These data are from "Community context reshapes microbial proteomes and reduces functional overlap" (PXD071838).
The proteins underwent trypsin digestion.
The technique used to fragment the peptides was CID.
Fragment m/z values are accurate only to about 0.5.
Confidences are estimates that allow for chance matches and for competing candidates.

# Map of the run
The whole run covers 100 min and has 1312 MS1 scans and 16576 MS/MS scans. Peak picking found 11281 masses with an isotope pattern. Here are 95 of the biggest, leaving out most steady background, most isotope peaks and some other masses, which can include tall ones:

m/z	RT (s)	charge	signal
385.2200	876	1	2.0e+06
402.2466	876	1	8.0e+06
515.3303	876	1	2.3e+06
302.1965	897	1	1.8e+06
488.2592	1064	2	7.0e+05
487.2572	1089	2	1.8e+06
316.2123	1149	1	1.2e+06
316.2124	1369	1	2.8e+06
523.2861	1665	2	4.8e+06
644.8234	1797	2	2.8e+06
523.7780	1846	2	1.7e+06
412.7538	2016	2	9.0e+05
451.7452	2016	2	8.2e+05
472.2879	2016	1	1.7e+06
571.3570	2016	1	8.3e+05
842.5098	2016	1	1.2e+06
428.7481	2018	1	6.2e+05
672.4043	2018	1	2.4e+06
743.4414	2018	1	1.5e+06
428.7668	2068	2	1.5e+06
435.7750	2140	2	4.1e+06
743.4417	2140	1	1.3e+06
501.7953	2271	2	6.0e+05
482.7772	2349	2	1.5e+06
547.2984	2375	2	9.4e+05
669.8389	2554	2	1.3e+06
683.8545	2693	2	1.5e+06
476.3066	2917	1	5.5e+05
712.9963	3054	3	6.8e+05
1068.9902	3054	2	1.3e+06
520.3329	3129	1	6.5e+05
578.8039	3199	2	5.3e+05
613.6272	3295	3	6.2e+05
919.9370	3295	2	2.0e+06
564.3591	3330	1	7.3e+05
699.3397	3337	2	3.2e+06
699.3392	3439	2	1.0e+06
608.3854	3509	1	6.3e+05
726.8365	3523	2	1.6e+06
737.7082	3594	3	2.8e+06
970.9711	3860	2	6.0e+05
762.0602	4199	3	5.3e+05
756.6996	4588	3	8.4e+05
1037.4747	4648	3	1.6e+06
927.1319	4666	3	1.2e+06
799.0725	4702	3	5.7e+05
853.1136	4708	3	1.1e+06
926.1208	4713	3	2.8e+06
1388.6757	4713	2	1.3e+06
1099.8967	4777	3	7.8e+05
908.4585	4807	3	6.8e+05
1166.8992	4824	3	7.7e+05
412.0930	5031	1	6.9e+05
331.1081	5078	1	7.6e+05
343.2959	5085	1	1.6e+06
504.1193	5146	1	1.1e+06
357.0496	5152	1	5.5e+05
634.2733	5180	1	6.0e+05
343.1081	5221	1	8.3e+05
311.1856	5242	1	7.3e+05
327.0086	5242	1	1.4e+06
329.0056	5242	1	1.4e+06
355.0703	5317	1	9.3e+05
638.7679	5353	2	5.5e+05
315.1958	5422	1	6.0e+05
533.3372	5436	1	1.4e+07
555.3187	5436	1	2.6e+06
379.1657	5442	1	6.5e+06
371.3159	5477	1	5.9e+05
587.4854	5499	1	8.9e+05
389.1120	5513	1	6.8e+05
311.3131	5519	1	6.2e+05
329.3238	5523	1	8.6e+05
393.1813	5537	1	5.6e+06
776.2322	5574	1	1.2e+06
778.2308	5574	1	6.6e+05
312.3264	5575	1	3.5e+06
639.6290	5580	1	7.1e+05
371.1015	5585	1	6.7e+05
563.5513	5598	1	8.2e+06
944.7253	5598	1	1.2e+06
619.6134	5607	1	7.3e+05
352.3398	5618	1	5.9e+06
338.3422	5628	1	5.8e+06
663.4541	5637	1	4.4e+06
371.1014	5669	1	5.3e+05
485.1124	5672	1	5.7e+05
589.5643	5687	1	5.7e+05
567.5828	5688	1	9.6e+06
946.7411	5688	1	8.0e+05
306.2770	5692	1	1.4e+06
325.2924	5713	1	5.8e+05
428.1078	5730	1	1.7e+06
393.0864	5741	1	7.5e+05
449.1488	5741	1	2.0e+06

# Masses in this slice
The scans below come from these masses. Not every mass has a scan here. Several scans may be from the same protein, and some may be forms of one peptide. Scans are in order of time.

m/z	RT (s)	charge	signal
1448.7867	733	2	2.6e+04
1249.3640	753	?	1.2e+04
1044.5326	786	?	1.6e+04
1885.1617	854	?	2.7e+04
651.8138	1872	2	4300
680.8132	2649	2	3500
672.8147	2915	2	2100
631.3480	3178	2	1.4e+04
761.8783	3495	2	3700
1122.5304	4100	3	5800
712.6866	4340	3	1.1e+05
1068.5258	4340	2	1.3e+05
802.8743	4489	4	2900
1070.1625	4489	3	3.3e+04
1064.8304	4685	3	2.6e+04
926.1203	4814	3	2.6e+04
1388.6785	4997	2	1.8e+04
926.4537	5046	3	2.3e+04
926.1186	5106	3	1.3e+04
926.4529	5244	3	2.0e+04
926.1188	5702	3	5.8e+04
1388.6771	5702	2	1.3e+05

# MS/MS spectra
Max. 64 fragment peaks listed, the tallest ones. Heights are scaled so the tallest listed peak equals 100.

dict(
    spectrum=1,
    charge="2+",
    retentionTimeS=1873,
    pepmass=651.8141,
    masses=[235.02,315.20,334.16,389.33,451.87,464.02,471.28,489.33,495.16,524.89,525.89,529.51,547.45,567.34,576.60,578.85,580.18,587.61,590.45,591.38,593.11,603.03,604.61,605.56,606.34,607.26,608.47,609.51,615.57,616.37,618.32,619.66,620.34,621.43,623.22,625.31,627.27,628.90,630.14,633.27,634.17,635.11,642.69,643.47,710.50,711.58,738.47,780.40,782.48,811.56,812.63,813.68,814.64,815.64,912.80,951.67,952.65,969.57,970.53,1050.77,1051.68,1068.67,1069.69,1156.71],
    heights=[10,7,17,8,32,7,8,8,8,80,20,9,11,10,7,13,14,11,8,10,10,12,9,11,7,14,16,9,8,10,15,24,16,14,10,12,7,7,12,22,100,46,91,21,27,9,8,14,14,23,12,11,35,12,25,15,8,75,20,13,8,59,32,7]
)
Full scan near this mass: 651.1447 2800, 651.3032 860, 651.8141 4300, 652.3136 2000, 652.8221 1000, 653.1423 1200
Match: SM(ox)VGTTYGTLEK - 99%
Protein: NifU homolog involved in Fe-S cluster formation (SAMN02745229_00014, A0A1M5PK12, Butyrivibrio fibrisolvens)
Peak identities: b3 = 334.16 | y3 = 389.33 | y5 = 547.45 | y11²⁺ = 608.47 | prec-H2O²⁺ = 642.69 | y6 = 710.50 | y6 13C = 711.58 | b7-H2O = 738.47 | y7 = 811.56 | y7 13C = 812.63 | y9 = 969.57 | y9 13C = 970.53 | y10 = 1068.67 | y10 13C = 1069.69 | b11 = 1156.71

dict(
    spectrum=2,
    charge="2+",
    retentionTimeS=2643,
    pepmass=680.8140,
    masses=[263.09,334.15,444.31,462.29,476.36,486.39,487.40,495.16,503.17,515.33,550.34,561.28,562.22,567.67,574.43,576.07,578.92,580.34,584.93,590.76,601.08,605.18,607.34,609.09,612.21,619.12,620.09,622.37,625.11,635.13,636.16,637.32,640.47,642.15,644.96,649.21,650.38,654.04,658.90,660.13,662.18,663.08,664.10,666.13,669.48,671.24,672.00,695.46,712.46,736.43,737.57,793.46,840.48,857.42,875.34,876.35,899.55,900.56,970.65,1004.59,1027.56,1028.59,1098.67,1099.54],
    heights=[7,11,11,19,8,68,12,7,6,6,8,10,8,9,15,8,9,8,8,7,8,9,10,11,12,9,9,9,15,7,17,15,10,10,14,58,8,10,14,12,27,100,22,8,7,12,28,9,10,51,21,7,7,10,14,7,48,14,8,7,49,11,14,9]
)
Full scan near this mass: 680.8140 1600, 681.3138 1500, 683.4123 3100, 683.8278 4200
Match: M(ox)DAGAYSYPTLR - 99%
Protein: Dolichyl-phosphate-mannose-protein mannosyltransferase (SAMN02745229_03788, A0A1M6ETI1, Butyrivibrio fibrisolvens)
Peak identities: b2 = 263.09 | b3 = 334.15 | b5-H2O = 444.31 | b5 = 462.29 | y4 = 486.39 | y4 13C = 487.40 | b6-H2O or y11²⁺ = 607.34 | b6 = 625.11 | y5 = 649.21 | y5 13C = 650.38 | prec-H2O²⁺ = 672.00 | b7 = 712.46 | y6 = 736.43 | y6 13C = 737.57 | b8-H2O = 857.42 | b8 = 875.34 | b8 13C = 876.35 | y7 = 899.55 | y7 13C = 900.56 | y8 = 970.65 | y9 = 1027.56 | y9 13C = 1028.59 | y10 = 1098.67 | y10 13C = 1099.54

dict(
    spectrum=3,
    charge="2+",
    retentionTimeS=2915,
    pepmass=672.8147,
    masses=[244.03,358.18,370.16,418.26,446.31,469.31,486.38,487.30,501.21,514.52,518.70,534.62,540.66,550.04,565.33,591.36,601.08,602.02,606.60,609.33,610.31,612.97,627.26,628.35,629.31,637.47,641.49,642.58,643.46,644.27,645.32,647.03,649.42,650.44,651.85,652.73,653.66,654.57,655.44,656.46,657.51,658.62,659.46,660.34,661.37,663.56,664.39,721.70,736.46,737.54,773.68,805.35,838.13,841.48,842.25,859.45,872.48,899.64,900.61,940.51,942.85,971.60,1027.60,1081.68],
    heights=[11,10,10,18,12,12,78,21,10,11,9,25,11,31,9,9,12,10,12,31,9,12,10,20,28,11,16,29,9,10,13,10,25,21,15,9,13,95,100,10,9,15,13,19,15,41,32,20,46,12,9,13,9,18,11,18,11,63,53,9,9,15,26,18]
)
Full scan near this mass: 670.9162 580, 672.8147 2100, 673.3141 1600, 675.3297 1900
Compared with scan 2, this peptide measures about 16.00 Da lighter. Shared peaks include that scan's y4, y5, y6, y7 and y9. Shifted by that mass: scan 2's b5 to 446.31, b6 to 609.33, b8 to 859.45.
Match: MDAGAYSYPTLR - 99%
Protein: Dolichyl-phosphate-mannose-protein mannosyltransferase (SAMN02745229_03788, A0A1M6ETI1, Butyrivibrio fibrisolvens)
Peak identities: a5 = 418.26 | b5 = 446.31 | y4-NH3 = 469.31 | y4 = 486.38 | y4 13C = 487.30 | y9²⁺ = 514.52 | y10²⁺ = 550.04 | b6-H2O = 591.36 | b6 = 609.33 | b6 13C = 610.31 | y5 = 649.42 | prec-H2O²⁺ = 663.56 | y6 = 736.46 | y6 13C = 737.54 | b8-H2O = 841.48 | b8 = 859.45 | y7 = 899.64 | y9 = 1027.60

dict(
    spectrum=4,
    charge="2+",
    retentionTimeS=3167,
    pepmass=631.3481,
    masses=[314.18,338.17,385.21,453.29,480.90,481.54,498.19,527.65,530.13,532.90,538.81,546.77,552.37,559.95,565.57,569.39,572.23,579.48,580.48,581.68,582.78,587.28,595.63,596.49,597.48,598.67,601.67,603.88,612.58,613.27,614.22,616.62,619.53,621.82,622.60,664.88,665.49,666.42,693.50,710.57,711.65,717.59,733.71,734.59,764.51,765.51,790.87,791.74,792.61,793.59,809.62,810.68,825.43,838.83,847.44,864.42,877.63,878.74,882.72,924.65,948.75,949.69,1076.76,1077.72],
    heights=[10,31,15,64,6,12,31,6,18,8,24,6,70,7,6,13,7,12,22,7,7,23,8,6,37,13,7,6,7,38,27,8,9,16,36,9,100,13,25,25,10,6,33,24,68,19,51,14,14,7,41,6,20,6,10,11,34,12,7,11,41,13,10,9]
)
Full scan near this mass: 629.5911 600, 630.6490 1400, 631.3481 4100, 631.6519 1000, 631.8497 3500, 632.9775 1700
Match: NAQALVLVDYR - 99%
Protein: Large ribosomal subunit protein uL10 (rplJ, A0A1M5ZS48, Butyrivibrio fibrisolvens)
Peak identities: b3 = 314.18 | y2 = 338.17 | b4 = 385.21 | y3 = 453.29 | y4 = 552.37 | y10-H2O²⁺ = 565.57 | b6-H2O = 579.48 | b6-NH3 = 580.48 | b6 = 597.48 | b6 13C = 598.67 | prec-H2O²⁺ = 622.60 | y5 = 665.49 | y5 13C = 666.42 | b7-NH3 = 693.50 | b7 = 710.57 | b7 13C = 711.65 | y6 = 764.51 | y6 13C = 765.51 | b8-NH3 = 792.61 | b8-NH3 13C = 793.59 | b8 = 809.62 | b8 13C = 810.68 | y7 = 877.63 | y7 13C = 878.74 | b9 = 924.65 | y8 = 948.75 | y8 13C = 949.69 | y9 = 1076.76

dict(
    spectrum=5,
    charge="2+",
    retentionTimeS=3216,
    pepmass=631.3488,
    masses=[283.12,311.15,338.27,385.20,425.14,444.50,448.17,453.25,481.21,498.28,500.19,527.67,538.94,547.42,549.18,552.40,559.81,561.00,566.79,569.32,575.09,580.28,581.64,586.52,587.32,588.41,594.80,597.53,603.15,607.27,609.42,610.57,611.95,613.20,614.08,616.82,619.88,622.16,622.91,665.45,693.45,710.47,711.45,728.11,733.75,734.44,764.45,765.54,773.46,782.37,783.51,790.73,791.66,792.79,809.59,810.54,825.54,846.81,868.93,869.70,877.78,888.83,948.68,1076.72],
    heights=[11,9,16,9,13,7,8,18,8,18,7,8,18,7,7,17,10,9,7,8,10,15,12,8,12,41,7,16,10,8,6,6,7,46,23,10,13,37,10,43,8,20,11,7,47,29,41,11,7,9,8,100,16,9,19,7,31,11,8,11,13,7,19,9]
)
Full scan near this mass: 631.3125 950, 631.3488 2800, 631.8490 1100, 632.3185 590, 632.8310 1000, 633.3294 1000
Same precursor as scan 4. Recurring here: scan 4's b8, y2, y3, y4, y5, y6, y8 and y9.
Match: NAQALVLVDYR - 99%
Protein: Large ribosomal subunit protein uL10 (rplJ, A0A1M5ZS48, Butyrivibrio fibrisolvens)
Peak identities: y2 = 338.27 | b4 = 385.20 | y3 = 453.25 | b5 = 498.28 | y9²⁺ = 538.94 | y4 = 552.40 | b6 = 597.53 | prec-H2O²⁺ = 622.16 | y5 = 665.45 | b7-NH3 = 693.45 | b7 = 710.47 | b7 13C = 711.45 | y6 = 764.45 | y6 13C = 765.54 | b8 = 809.59 | b8 13C = 810.54 | y8 = 948.68 | y9 = 1076.72

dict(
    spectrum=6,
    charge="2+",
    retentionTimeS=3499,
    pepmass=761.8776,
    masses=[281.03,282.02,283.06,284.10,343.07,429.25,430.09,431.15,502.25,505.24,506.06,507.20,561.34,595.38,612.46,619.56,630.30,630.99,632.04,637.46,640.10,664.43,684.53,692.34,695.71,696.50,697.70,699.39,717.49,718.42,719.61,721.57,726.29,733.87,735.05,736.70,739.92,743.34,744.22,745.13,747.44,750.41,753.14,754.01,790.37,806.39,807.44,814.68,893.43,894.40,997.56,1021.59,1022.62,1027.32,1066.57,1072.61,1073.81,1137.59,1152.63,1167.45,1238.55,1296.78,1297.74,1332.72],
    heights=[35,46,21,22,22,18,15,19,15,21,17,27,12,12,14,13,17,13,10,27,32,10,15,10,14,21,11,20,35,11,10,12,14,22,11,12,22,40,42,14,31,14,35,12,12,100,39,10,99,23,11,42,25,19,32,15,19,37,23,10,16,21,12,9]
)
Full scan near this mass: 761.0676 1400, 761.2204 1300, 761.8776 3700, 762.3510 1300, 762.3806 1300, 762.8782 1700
Match: LLGSMQSPMANFAR - 99%
Protein: Large ribosomal subunit protein uL10 (rplJ, A0A1M5ZS48, Butyrivibrio fibrisolvens)
Peak identities: b3 = 284.10 | b5 = 502.25 | y4 = 507.20 | y5-NH3 = 561.34 | b6-H2O = 612.46 | b6 = 630.30 | y6-NH3 = 692.34 | b7-H2O = 699.39 | b7 = 717.49 | b7 13C = 718.42 | prec-H2O²⁺ = 753.14 | y7 = 806.39 | y7 13C = 807.44 | y8 = 893.43 | y8 13C = 894.40 | y9 = 1021.59 | y9 13C = 1022.62 | y10 = 1152.63 | y12 = 1296.78 | y12 13C = 1297.74

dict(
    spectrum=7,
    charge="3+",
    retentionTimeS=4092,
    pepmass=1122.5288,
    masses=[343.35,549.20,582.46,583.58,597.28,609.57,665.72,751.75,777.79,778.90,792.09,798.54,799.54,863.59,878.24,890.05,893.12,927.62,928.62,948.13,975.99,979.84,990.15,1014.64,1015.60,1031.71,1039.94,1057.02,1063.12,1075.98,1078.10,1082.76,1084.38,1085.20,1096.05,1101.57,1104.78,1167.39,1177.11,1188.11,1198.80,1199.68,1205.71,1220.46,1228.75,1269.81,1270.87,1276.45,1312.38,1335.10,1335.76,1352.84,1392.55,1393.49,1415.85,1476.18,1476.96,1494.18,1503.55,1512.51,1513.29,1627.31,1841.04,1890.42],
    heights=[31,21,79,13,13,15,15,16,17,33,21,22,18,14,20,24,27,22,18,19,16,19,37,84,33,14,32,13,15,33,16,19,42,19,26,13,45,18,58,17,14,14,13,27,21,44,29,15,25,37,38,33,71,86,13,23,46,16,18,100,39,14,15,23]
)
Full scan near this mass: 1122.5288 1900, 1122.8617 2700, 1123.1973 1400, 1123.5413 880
Match: RAFEGTDFAQ(deam)LDGM(ox)LDGPSAAAISETDPAAPAR - 85% / RAFEGTDFAQLDGM(ox)LDGPSAAAISETDPAAPAR via the M+1 peak - 5%
Either deamidation, or the instrument picked a heavier isotope.
Protein: Large ribosomal subunit protein uL10 (rplJ, A0A1M5ZS48, Butyrivibrio fibrisolvens)
Peak identities (best match): y3 = 343.35 | y6 = 582.46 | y6 13C = 583.58 | b14²⁺ = 778.90 | y8 = 798.54 | b16²⁺ = 893.12 | y9 = 927.62 | y10 = 1014.64 | y10 13C = 1015.60 | b21²⁺ = 1084.38 | y12 = 1198.80 | b24²⁺ = 1220.46 | y13 = 1269.81 | y13 13C = 1270.87 | b26²⁺ = 1335.10 | y27²⁺ = 1352.84 | b27²⁺ = 1392.55 | b29²⁺ = 1476.96 | b30²⁺ = 1512.51

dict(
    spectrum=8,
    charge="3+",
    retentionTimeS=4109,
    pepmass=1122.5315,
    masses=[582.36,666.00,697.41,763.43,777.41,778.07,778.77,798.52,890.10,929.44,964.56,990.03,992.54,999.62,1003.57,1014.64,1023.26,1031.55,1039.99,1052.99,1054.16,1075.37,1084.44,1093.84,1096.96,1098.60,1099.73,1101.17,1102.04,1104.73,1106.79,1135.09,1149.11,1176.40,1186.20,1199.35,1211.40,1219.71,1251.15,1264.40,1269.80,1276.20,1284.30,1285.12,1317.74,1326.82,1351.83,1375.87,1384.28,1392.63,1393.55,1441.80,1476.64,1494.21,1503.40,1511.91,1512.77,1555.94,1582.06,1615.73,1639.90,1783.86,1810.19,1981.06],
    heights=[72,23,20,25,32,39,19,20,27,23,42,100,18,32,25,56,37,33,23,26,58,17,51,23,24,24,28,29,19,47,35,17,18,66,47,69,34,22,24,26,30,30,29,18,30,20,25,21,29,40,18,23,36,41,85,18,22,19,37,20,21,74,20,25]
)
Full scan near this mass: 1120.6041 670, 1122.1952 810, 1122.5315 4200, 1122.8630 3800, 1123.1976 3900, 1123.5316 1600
Match: RAFEGTDFAQLDGM(ox)LDGPSAAAISETDPAAPAR via the M+1 peak - 70% / RAFEGTDFAQ(deam)LDGM(ox)LDGPSAAAISETDPAAPAR - 20%
Either deamidation, or the instrument picked a heavier isotope.
Protein: Large ribosomal subunit protein uL10 (rplJ, A0A1M5ZS48, Butyrivibrio fibrisolvens)
Peak identities (best match): y6 = 582.36 | y7 = 697.41 | b7 = 777.41 | b14²⁺ = 778.77 | y8 = 798.52 | y10 = 1014.64 | b21-H2O²⁺ = 1075.37 | b21²⁺ = 1084.44 | b23²⁺ = 1176.40 | b24²⁺ or b11-NH3 = 1219.71 | y13 = 1269.80 | b25²⁺ = 1284.30 | b12 = 1351.83 | b29²⁺ = 1476.64 | b30²⁺ = 1511.91 | b14 = 1555.94 | y17 = 1582.06 | b16 = 1783.86 | y19 = 1810.19

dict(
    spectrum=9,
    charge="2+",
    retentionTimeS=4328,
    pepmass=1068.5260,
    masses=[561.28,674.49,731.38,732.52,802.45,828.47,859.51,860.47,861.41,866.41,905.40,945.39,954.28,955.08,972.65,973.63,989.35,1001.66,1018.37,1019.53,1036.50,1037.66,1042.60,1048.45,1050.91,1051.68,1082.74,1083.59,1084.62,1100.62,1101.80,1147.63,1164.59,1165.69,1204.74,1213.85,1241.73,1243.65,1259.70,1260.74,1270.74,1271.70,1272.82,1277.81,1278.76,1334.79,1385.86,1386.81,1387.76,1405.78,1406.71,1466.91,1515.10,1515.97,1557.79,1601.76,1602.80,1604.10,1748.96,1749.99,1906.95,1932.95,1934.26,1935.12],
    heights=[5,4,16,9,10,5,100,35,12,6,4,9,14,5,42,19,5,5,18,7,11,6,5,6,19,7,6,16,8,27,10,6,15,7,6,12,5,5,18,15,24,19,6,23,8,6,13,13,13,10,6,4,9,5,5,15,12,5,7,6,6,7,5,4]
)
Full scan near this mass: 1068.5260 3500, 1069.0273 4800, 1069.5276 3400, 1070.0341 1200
Match: TQSAFSEDGLQIGAGLEDLGK - 99%
Protein: NifU homolog involved in Fe-S cluster formation (SAMN02745229_00014, A0A1M5PK12, Butyrivibrio fibrisolvens)
Peak identities: y5 = 561.28 | y6 = 674.49 | y7 = 731.38 | y7 13C = 732.52 | y8 = 802.45 | y9 = 859.51 | y9 13C = 860.47 | b8 = 866.41 | b9-H2O = 905.40 | y19²⁺ = 954.28 | y10 = 972.65 | y10 13C = 973.63 | y20²⁺ or b10-H2O = 1018.37 | b10 = 1036.50 | b10 13C = 1037.66 | y11-H2O = 1082.74 | y11-NH3 = 1083.59 | y11-NH3 13C = 1084.62 | y11 = 1100.62 | y11 13C = 1101.80 | b11-NH3 = 1147.63 | b11 = 1164.59 | b11 13C = 1165.69 | y12 = 1213.85 | b12-H2O = 1259.70 | b12-H2O 13C = 1260.74 | y13 = 1270.74 | y13 13C = 1271.70 | b13 = 1334.79 | y14 = 1385.86 | y14 13C = 1386.81 | b14 = 1405.78 | b14 13C = 1406.71 | b16-H2O = 1557.79 | y16 = 1601.76 | y16 13C = 1602.80 | y17 = 1748.96 | y17 13C = 1749.99 | y19 = 1906.95 | b19 = 1932.95

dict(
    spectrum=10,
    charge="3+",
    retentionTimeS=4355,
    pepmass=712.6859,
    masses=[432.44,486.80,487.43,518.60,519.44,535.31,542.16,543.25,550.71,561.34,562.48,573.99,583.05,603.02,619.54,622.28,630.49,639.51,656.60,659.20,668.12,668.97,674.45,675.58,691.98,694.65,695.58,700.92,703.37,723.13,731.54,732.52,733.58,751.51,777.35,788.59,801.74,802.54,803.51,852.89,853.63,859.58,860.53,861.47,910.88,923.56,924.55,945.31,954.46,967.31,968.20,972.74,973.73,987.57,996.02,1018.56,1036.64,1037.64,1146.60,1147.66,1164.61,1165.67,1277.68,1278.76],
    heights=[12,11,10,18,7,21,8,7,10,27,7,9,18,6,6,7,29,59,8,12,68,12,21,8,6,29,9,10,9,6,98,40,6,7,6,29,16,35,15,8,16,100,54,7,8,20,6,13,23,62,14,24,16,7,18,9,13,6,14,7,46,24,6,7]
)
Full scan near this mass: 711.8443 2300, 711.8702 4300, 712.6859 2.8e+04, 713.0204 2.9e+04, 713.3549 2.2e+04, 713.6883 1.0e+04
The same neutral mass as scan 9, in a different charge state and at about the same time. Recurring here: scan 9's b11, y5, y6, y7, y8, y9, y10 and y19²⁺.
Match: TQSAFSEDGLQIGAGLEDLGK - 99%
Protein: NifU homolog involved in Fe-S cluster formation (SAMN02745229_00014, A0A1M5PK12, Butyrivibrio fibrisolvens)
Peak identities: y4 = 432.44 | y10²⁺ = 486.80 | b5 = 535.31 | y5 = 561.34 | y5 13C = 562.48 | b11-H2O²⁺ = 573.99 | b11²⁺ = 583.05 | b6 = 622.28 | b12-H2O²⁺ = 630.49 | b12²⁺ = 639.51 | b13²⁺ = 668.12 | y6 = 674.45 | y6 13C = 675.58 | b14-H2O²⁺ = 694.65 | b14²⁺ = 703.37 | b15-H2O²⁺ = 723.13 | y7 = 731.54 | y7 13C = 732.52 | b7 = 751.51 | b16²⁺ = 788.59 | y16²⁺ = 801.74 | y8 = 802.54 | y8 13C = 803.51 | y9 = 859.58 | y9 13C = 860.53 | b9 = 923.56 | b9 13C = 924.55 | y19²⁺ = 954.46 | b19²⁺ = 967.31 | y10 = 972.74 | y10 13C = 973.73 | b10 = 1036.64 | b10 13C = 1037.64 | b11-H2O = 1146.60 | b11-H2O 13C = 1147.66 | b11 = 1164.61 | b11 13C = 1165.67 | b12 = 1277.68

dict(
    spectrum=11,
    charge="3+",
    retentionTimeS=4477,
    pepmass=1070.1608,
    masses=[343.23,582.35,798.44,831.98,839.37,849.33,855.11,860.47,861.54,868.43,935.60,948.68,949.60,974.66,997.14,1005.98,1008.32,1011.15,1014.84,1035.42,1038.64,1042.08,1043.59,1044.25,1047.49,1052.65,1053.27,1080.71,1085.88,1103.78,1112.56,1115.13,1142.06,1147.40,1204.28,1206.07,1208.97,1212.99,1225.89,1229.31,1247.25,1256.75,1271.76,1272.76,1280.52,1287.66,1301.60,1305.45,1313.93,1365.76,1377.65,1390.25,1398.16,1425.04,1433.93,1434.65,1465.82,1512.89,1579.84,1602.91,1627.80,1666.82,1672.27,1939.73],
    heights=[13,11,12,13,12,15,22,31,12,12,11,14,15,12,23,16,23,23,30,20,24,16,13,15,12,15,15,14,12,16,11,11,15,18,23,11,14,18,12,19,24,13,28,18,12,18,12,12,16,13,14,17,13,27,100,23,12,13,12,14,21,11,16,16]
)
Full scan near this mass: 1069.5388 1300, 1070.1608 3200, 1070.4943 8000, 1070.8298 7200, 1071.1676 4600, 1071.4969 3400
Compared with scan 7, the neutral mass is about 157.10 Da lighter. Recurring here: that scan's y3, y6 and y8. Moved by the same mass, divided by the ion's charge: that scan's b21²⁺ to 1005.98 (b20²⁺ here), b26²⁺ to 1256.75 (b25²⁺ here), b29²⁺ to 1398.16 (b28²⁺ here), b30²⁺ to 1433.93 (b29²⁺ here).
Match: AFEGTDFAQLDGM(ox)LDGPSAAAISETDPAAPAR - 90%
Protein: Large ribosomal subunit protein uL10 (rplJ, A0A1M5ZS48, Butyrivibrio fibrisolvens)
Peak identities: y3 = 343.23 | y6 = 582.35 | y8 = 798.44 | b8 = 839.37 | y18²⁺ = 849.33 | b9-H2O = 949.60 | b20-H2O²⁺ = 997.14 | b20²⁺ = 1005.98 | b10 = 1080.71 | b24²⁺ = 1206.07 | b25²⁺ = 1256.75 | b28²⁺ = 1398.16 | b29²⁺ = 1433.93 | b14 = 1512.89 | b15 = 1627.80 | b16-H2O = 1666.82 | b19 = 1939.73

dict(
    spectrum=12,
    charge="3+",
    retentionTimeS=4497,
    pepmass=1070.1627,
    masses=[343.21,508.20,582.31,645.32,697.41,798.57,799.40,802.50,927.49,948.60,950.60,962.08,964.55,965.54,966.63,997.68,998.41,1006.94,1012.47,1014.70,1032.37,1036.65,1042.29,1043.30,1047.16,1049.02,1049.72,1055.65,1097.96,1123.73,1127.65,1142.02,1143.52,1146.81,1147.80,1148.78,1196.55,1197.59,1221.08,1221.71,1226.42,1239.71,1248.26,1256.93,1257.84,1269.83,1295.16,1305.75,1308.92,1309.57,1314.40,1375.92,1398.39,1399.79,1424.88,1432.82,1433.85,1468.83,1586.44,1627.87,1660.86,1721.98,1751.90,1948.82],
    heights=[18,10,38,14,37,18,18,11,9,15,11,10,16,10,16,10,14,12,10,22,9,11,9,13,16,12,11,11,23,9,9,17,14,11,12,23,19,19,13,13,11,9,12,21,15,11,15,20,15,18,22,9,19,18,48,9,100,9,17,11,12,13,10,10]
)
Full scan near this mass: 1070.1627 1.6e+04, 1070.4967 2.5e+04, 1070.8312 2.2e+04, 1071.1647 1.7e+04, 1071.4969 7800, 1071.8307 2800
Same precursor as scan 11 and at about the same time. Recurring here: scan 11's b15, b25²⁺, b28²⁺, b29²⁺, y3, y6 and y8.
Match: AFEGTDFAQLDGM(ox)LDGPSAAAISETDPAAPAR - 90%
Protein: Large ribosomal subunit protein uL10 (rplJ, A0A1M5ZS48, Butyrivibrio fibrisolvens)
Peak identities: y3 = 343.21 | y6 = 582.31 | y7 = 697.41 | y8 = 798.57 | y9 = 927.49 | y10 = 1014.70 | b22²⁺ = 1097.96 | y11 = 1127.65 | y25²⁺ = 1221.08 | b25²⁺ = 1256.93 | y13 = 1269.83 | b26²⁺ = 1314.40 | b28²⁺ = 1398.39 | b13 = 1399.79 | b29-H2O²⁺ = 1424.88 | b29²⁺ = 1433.85 | b15 = 1627.87

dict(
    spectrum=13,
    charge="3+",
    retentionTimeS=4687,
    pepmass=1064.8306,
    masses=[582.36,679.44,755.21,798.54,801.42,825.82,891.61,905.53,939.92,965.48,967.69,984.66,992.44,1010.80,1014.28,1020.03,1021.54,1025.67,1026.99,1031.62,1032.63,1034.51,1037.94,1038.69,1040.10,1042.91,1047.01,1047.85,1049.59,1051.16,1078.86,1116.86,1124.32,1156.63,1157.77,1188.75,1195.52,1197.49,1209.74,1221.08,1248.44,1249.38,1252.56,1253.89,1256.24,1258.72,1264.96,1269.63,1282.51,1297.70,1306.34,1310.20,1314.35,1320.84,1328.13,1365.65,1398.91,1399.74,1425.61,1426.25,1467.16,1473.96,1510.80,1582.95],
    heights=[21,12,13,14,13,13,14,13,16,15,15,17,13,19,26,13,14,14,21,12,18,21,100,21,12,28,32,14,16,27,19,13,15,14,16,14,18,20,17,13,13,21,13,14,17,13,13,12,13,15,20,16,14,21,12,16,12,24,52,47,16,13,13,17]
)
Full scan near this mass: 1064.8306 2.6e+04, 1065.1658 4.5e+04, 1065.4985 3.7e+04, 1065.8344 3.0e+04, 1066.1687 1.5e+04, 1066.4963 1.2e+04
Relative to scan 11, this peptide measures about 15.99 Da lighter. Recurring here: that scan's y6 and y8. Shifted by that mass, divided by the ion's charge: that scan's b29²⁺ to 1425.61.
Match: AFEGTDFAQLDGMLDGPSAAAISETDPAAPAR - 90%
Protein: Large ribosomal subunit protein uL10 (rplJ, A0A1M5ZS48, Butyrivibrio fibrisolvens)
Peak identities: y6 = 582.36 | y7-H2O = 679.44 | y8 = 798.54 | y19²⁺ = 905.53 | b11 = 1195.52 | b12 = 1252.56 | y13 = 1269.63 | b26²⁺ = 1306.34 | b13-H2O = 1365.65 | b29²⁺ = 1425.61

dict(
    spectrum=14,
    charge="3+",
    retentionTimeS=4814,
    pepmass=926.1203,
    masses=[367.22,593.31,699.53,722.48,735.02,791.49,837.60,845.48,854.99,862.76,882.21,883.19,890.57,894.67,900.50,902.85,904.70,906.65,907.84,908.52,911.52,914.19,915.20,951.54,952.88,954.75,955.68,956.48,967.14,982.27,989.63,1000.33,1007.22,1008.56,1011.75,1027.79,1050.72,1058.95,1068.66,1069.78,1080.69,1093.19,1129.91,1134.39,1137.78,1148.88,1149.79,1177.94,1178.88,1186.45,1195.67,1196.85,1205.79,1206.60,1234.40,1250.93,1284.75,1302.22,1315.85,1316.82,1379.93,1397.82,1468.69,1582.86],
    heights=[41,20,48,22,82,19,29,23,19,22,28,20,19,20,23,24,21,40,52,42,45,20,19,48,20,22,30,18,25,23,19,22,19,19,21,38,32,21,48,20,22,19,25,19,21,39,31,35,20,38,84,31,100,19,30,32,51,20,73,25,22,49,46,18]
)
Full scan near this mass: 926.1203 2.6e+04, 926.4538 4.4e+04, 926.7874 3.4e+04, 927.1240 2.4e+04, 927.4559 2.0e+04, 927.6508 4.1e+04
Match: YLELTDGYITDIALDENDEIIGYK - 99%
Protein: NifU homolog involved in Fe-S cluster formation (SAMN02745229_00014, A0A1M5PK12, Butyrivibrio fibrisolvens)
Peak identities: y3 = 367.22 | b12²⁺ = 699.53 | y6 = 722.48 | b13²⁺ = 735.02 | b14²⁺ = 791.49 | y7 = 837.60 | y15²⁺ = 854.99 | b16-H2O²⁺ = 904.70 | y16²⁺ = 911.52 | y8 = 951.54 | b8 = 955.68 | b8 13C = 956.48 | b9 = 1068.66 | b9 13C = 1069.78 | y9 = 1080.69 | y20²⁺ = 1129.91 | y21²⁺ = 1186.45 | y10 = 1195.67 | y10 13C = 1196.85 | b21²⁺ = 1205.79 | b22²⁺ = 1234.40 | y22²⁺ = 1250.93 | b11 = 1284.75 | b23²⁺ = 1315.85 | y12 = 1379.93 | b12 = 1397.82 | b13 = 1468.69

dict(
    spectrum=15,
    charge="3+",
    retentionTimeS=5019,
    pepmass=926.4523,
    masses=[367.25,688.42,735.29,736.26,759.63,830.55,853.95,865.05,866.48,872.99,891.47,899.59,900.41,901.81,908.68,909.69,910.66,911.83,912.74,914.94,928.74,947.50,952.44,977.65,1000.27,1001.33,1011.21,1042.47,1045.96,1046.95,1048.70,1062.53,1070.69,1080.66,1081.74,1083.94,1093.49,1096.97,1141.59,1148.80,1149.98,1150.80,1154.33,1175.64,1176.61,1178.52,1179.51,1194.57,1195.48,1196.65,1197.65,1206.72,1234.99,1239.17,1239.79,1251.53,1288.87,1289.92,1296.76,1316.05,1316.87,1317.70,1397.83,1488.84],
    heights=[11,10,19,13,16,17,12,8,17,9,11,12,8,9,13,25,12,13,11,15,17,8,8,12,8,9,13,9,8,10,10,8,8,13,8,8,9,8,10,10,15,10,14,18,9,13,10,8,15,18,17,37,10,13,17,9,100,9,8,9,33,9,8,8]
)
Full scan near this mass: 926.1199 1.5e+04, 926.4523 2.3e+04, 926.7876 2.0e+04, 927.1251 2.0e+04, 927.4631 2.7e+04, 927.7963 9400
Relative to scan 14, this peptide measures about 1.00 Da heavier. Recurring here: scan 14's b12, b23²⁺, y3 and y16²⁺.
Match: YLELTDGYITDIALDEN(deam)DEIIGYK - 60% / YLELTDGYITDIALDENDEIIGYK via the M+1 peak - 20%
Either deamidation, or the instrument picked a heavier isotope.
Protein: NifU homolog involved in Fe-S cluster formation (SAMN02745229_00014, A0A1M5PK12, Butyrivibrio fibrisolvens)
Peak identities (best match): y3 = 367.25 | b6 = 735.29 | y16²⁺ = 911.83 | y8 = 952.44 | b19-H2O²⁺ = 1083.94 | b19²⁺ = 1093.49 | b20²⁺ = 1149.98 | y10 = 1196.65 | y10 13C = 1197.65 | b22²⁺ = 1234.99 | y22²⁺ = 1251.53 | b23²⁺ = 1316.05 | b12 = 1397.83

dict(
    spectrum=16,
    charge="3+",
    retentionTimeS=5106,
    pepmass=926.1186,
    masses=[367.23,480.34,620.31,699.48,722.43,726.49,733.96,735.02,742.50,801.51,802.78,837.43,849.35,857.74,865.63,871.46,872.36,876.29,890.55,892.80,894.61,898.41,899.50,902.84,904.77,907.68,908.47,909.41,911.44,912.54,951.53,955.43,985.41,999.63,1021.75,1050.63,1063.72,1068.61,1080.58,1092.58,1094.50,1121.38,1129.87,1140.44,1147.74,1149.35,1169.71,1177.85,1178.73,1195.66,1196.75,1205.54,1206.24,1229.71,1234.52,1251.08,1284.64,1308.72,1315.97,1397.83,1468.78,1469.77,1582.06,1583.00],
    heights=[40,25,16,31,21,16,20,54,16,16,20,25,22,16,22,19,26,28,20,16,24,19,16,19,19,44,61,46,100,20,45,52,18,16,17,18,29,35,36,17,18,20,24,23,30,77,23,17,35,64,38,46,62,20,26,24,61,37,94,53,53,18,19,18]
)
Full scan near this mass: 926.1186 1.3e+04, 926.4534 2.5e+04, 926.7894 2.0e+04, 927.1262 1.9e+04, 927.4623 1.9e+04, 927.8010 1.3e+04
Same precursor as scan 14, but 5 min later. Recurring here: scan 14's y6, y7, y8, y9, y10, y16²⁺, y20²⁺ and y22²⁺.
Match: YLELTDGYITDIALDENDEIIGYK - 99%
Protein: NifU homolog involved in Fe-S cluster formation (SAMN02745229_00014, A0A1M5PK12, Butyrivibrio fibrisolvens)
Peak identities: y3 = 367.23 | y4 = 480.34 | b5 = 620.31 | b12²⁺ = 699.48 | y6 = 722.43 | b13²⁺ = 735.02 | y7 = 837.43 | b15²⁺ = 849.35 | y16²⁺ = 911.44 | y8 = 951.53 | b8 = 955.43 | y18²⁺ = 1021.75 | b9-H2O = 1050.63 | b9 = 1068.61 | y9 = 1080.58 | b19²⁺ = 1092.58 | y20²⁺ = 1129.87 | b20²⁺ = 1149.35 | b10 = 1169.71 | y10 = 1195.66 | y10 13C = 1196.75 | b21²⁺ = 1205.54 | b22²⁺ = 1234.52 | y22²⁺ = 1251.08 | b11 = 1284.64 | y11 = 1308.72 | b23²⁺ = 1315.97 | b12 = 1397.83 | b13 = 1468.78 | b13 13C = 1469.77

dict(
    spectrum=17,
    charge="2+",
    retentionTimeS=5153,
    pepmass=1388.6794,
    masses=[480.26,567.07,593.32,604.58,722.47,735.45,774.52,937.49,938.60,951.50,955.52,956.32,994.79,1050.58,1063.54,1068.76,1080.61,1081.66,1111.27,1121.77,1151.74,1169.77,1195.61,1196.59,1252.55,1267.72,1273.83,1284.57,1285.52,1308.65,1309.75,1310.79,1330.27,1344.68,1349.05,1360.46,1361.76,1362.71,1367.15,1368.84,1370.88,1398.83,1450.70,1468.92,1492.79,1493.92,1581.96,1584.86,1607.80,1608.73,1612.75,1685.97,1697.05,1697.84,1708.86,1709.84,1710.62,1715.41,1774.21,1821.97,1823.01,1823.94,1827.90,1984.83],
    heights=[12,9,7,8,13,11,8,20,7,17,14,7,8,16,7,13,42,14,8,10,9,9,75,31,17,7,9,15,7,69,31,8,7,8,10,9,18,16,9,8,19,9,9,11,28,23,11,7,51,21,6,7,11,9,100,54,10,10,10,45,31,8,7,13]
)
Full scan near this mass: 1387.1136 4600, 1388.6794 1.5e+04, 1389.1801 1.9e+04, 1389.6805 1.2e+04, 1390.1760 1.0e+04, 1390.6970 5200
The same neutral mass as scan 14, in a different charge state, but 6 min later. Shared peaks include scan 14's b8, b9, b11, y6, y8, y9 and y10.
Match: YLELTDGYITDIALDENDEIIGYK - 99%
Protein: NifU homolog involved in Fe-S cluster formation (SAMN02745229_00014, A0A1M5PK12, Butyrivibrio fibrisolvens)
Peak identities: y4 = 480.26 | y5 = 593.32 | y6 = 722.47 | b6 = 735.45 | b7-H2O = 774.52 | b8-H2O = 937.49 | b8-H2O 13C = 938.60 | y8 = 951.50 | b8 = 955.52 | b9-H2O = 1050.58 | y9-NH3 = 1063.54 | b9 = 1068.76 | y9 = 1080.61 | y9 13C = 1081.66 | b10-H2O = 1151.74 | b10 = 1169.77 | y10 = 1195.61 | y10 13C = 1196.59 | b11 = 1284.57 | b11 13C = 1285.52 | y11 = 1308.65 | y11 13C = 1309.75 | y12-H2O = 1361.76 | b13-H2O = 1450.70 | y13 = 1492.79 | y13 13C = 1493.92 | b14 = 1581.96 | y14 = 1607.80 | y14 13C = 1608.73 | y15 = 1708.86 | y15 13C = 1709.84 | y16 = 1821.97 | y16 13C = 1823.01

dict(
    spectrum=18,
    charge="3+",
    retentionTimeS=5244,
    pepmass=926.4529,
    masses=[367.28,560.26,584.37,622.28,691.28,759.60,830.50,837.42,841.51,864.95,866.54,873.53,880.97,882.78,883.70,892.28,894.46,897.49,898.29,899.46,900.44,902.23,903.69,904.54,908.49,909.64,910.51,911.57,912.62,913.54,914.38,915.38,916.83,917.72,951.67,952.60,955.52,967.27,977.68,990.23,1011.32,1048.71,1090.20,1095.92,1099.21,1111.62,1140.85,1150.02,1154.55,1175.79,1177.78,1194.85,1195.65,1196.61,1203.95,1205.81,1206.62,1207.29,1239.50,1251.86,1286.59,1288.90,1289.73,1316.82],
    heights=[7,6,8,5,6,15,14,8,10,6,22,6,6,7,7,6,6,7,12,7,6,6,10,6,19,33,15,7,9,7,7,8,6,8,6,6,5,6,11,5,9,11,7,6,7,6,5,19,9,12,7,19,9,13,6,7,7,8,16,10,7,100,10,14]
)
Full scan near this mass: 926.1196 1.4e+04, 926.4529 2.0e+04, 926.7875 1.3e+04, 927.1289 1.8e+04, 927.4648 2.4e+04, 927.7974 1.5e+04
Match: YLELTDGYITDIALDENDEIIGYK via the M+1 peak - 50%
Protein: NifU homolog involved in Fe-S cluster formation (SAMN02745229_00014, A0A1M5PK12, Butyrivibrio fibrisolvens), if the peptide is right
Peak identities: y3 = 367.28 | y7 = 837.42 | y8 = 951.67 | b8 = 955.52 | b21-H2O²⁺ = 1196.61 | b21²⁺ = 1205.81

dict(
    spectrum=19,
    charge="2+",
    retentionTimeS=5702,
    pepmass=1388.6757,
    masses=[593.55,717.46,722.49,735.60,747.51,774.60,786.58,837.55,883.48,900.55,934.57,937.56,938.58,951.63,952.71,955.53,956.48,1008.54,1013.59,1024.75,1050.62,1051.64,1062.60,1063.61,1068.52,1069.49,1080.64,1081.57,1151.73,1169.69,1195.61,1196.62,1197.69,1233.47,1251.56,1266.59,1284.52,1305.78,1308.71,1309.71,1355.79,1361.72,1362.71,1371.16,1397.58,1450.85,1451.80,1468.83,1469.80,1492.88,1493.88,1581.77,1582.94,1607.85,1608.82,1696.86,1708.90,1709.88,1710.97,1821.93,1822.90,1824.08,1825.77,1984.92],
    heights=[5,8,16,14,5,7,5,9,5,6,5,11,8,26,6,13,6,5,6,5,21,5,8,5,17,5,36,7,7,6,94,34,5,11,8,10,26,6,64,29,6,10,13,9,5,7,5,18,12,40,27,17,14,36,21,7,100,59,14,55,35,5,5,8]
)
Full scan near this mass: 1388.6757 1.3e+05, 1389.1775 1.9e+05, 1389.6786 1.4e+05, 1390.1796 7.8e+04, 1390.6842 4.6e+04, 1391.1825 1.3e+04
The same neutral mass as scan 14, in a different charge state, but 15 min later. The peaks in common include that scan's b9, b11, b13, y6, y7, y8, y9 and y10.
Match: YLELTDGYITDIALDENDEIIGYK - 99%
Protein: NifU homolog involved in Fe-S cluster formation (SAMN02745229_00014, A0A1M5PK12, Butyrivibrio fibrisolvens)
Peak identities: y5 = 593.55 | b6-H2O = 717.46 | y6 = 722.49 | b6 = 735.60 | y7 = 837.55 | y8-NH3 = 934.57 | b8-H2O = 937.56 | b8-H2O 13C = 938.58 | y8 = 951.63 | y8 13C = 952.71 | b8 = 955.53 | b8 13C = 956.48 | b9-H2O = 1050.62 | b9-H2O 13C = 1051.64 | y9-H2O = 1062.60 | b9 = 1068.52 | b9 13C = 1069.49 | y9 = 1080.64 | y9 13C = 1081.57 | b10-H2O = 1151.73 | b10 = 1169.69 | y10 = 1195.61 | y10 13C = 1196.62 | b11-H2O = 1266.59 | b11 = 1284.52 | y11 = 1308.71 | y11 13C = 1309.71 | y12-H2O = 1361.72 | y12-NH3 = 1362.71 | b13-H2O = 1450.85 | b13 = 1468.83 | b13 13C = 1469.80 | y13 = 1492.88 | y13 13C = 1493.88 | b14 = 1581.77 | b14 13C = 1582.94 | y14 = 1607.85 | y14 13C = 1608.82 | b15 = 1696.86 | y15 = 1708.90 | y15 13C = 1709.88 | y16 = 1821.93 | y16 13C = 1822.90 | y17 = 1984.92

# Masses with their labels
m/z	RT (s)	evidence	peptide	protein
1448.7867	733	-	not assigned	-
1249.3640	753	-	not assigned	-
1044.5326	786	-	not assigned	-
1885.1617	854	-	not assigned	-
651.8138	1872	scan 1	SM(ox)VGTTYGTLEK	NifU homolog involved in Fe-S cluster formation (A0A1M5PK12)
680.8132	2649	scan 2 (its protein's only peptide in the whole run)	M(ox)DAGAYSYPTLR	Dolichyl-phosphate-mannose-protein mannosyltransferase (A0A1M6ETI1) (rests on one peptide)
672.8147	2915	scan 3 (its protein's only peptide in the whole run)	MDAGAYSYPTLR	Dolichyl-phosphate-mannose-protein mannosyltransferase (A0A1M6ETI1) (rests on one peptide)
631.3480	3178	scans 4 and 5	NAQALVLVDYR	rplJ
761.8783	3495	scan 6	LLGSMQSPMANFAR	rplJ
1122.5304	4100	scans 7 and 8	RAFEGTDFAQ(deam)LDGM(ox)LDGPSAAAISETDPAAPAR	rplJ
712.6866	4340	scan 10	TQSAFSEDGLQIGAGLEDLGK	NifU homolog involved in Fe-S cluster formation (A0A1M5PK12)
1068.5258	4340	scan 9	TQSAFSEDGLQIGAGLEDLGK	NifU homolog involved in Fe-S cluster formation (A0A1M5PK12)
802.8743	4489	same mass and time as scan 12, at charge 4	AFEGTDFAQLDGM(ox)LDGPSAAAISETDPAAPAR	rplJ
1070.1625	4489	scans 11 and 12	AFEGTDFAQLDGM(ox)LDGPSAAAISETDPAAPAR	rplJ
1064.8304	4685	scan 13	AFEGTDFAQLDGMLDGPSAAAISETDPAAPAR	rplJ
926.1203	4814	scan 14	YLELTDGYITDIALDENDEIIGYK	NifU homolog involved in Fe-S cluster formation (A0A1M5PK12)
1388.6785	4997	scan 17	YLELTDGYITDIALDENDEIIGYK	NifU homolog involved in Fe-S cluster formation (A0A1M5PK12)
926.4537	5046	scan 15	YLELTDGYITDIALDEN(deam)DEIIGYK (uncertain)	NifU homolog involved in Fe-S cluster formation (A0A1M5PK12)
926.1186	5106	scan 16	YLELTDGYITDIALDENDEIIGYK	NifU homolog involved in Fe-S cluster formation (A0A1M5PK12)
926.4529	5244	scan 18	YLELTDGYITDIALDENDEIIGYK via the M+1 peak (uncertain)	NifU homolog involved in Fe-S cluster formation (A0A1M5PK12), if the peptide is right
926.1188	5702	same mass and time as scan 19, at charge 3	YLELTDGYITDIALDENDEIIGYK	NifU homolog involved in Fe-S cluster formation (A0A1M5PK12)
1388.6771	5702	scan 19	YLELTDGYITDIALDENDEIIGYK	NifU homolog involved in Fe-S cluster formation (A0A1M5PK12)

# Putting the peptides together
- Scans 1, 9, 10, 14, 15, 16, 17 and 19: 3 peptides of NifU homolog involved in Fe-S cluster formation (SAMN02745229_00014, A0A1M5PK12, Butyrivibrio fibrisolvens). These scans cover residues 125-145, 149-160 and 164-187 of its 230 residues. Scan 18 may belong here too.
- Scans 4, 5, 6, 7, 8, 11, 12 and 13: 4 peptides of Large ribosomal subunit protein uL10 (rplJ, A0A1M5ZS48, Butyrivibrio fibrisolvens). These scans cover residues 20-30, 61-93 and 138-151 of its 184 residues.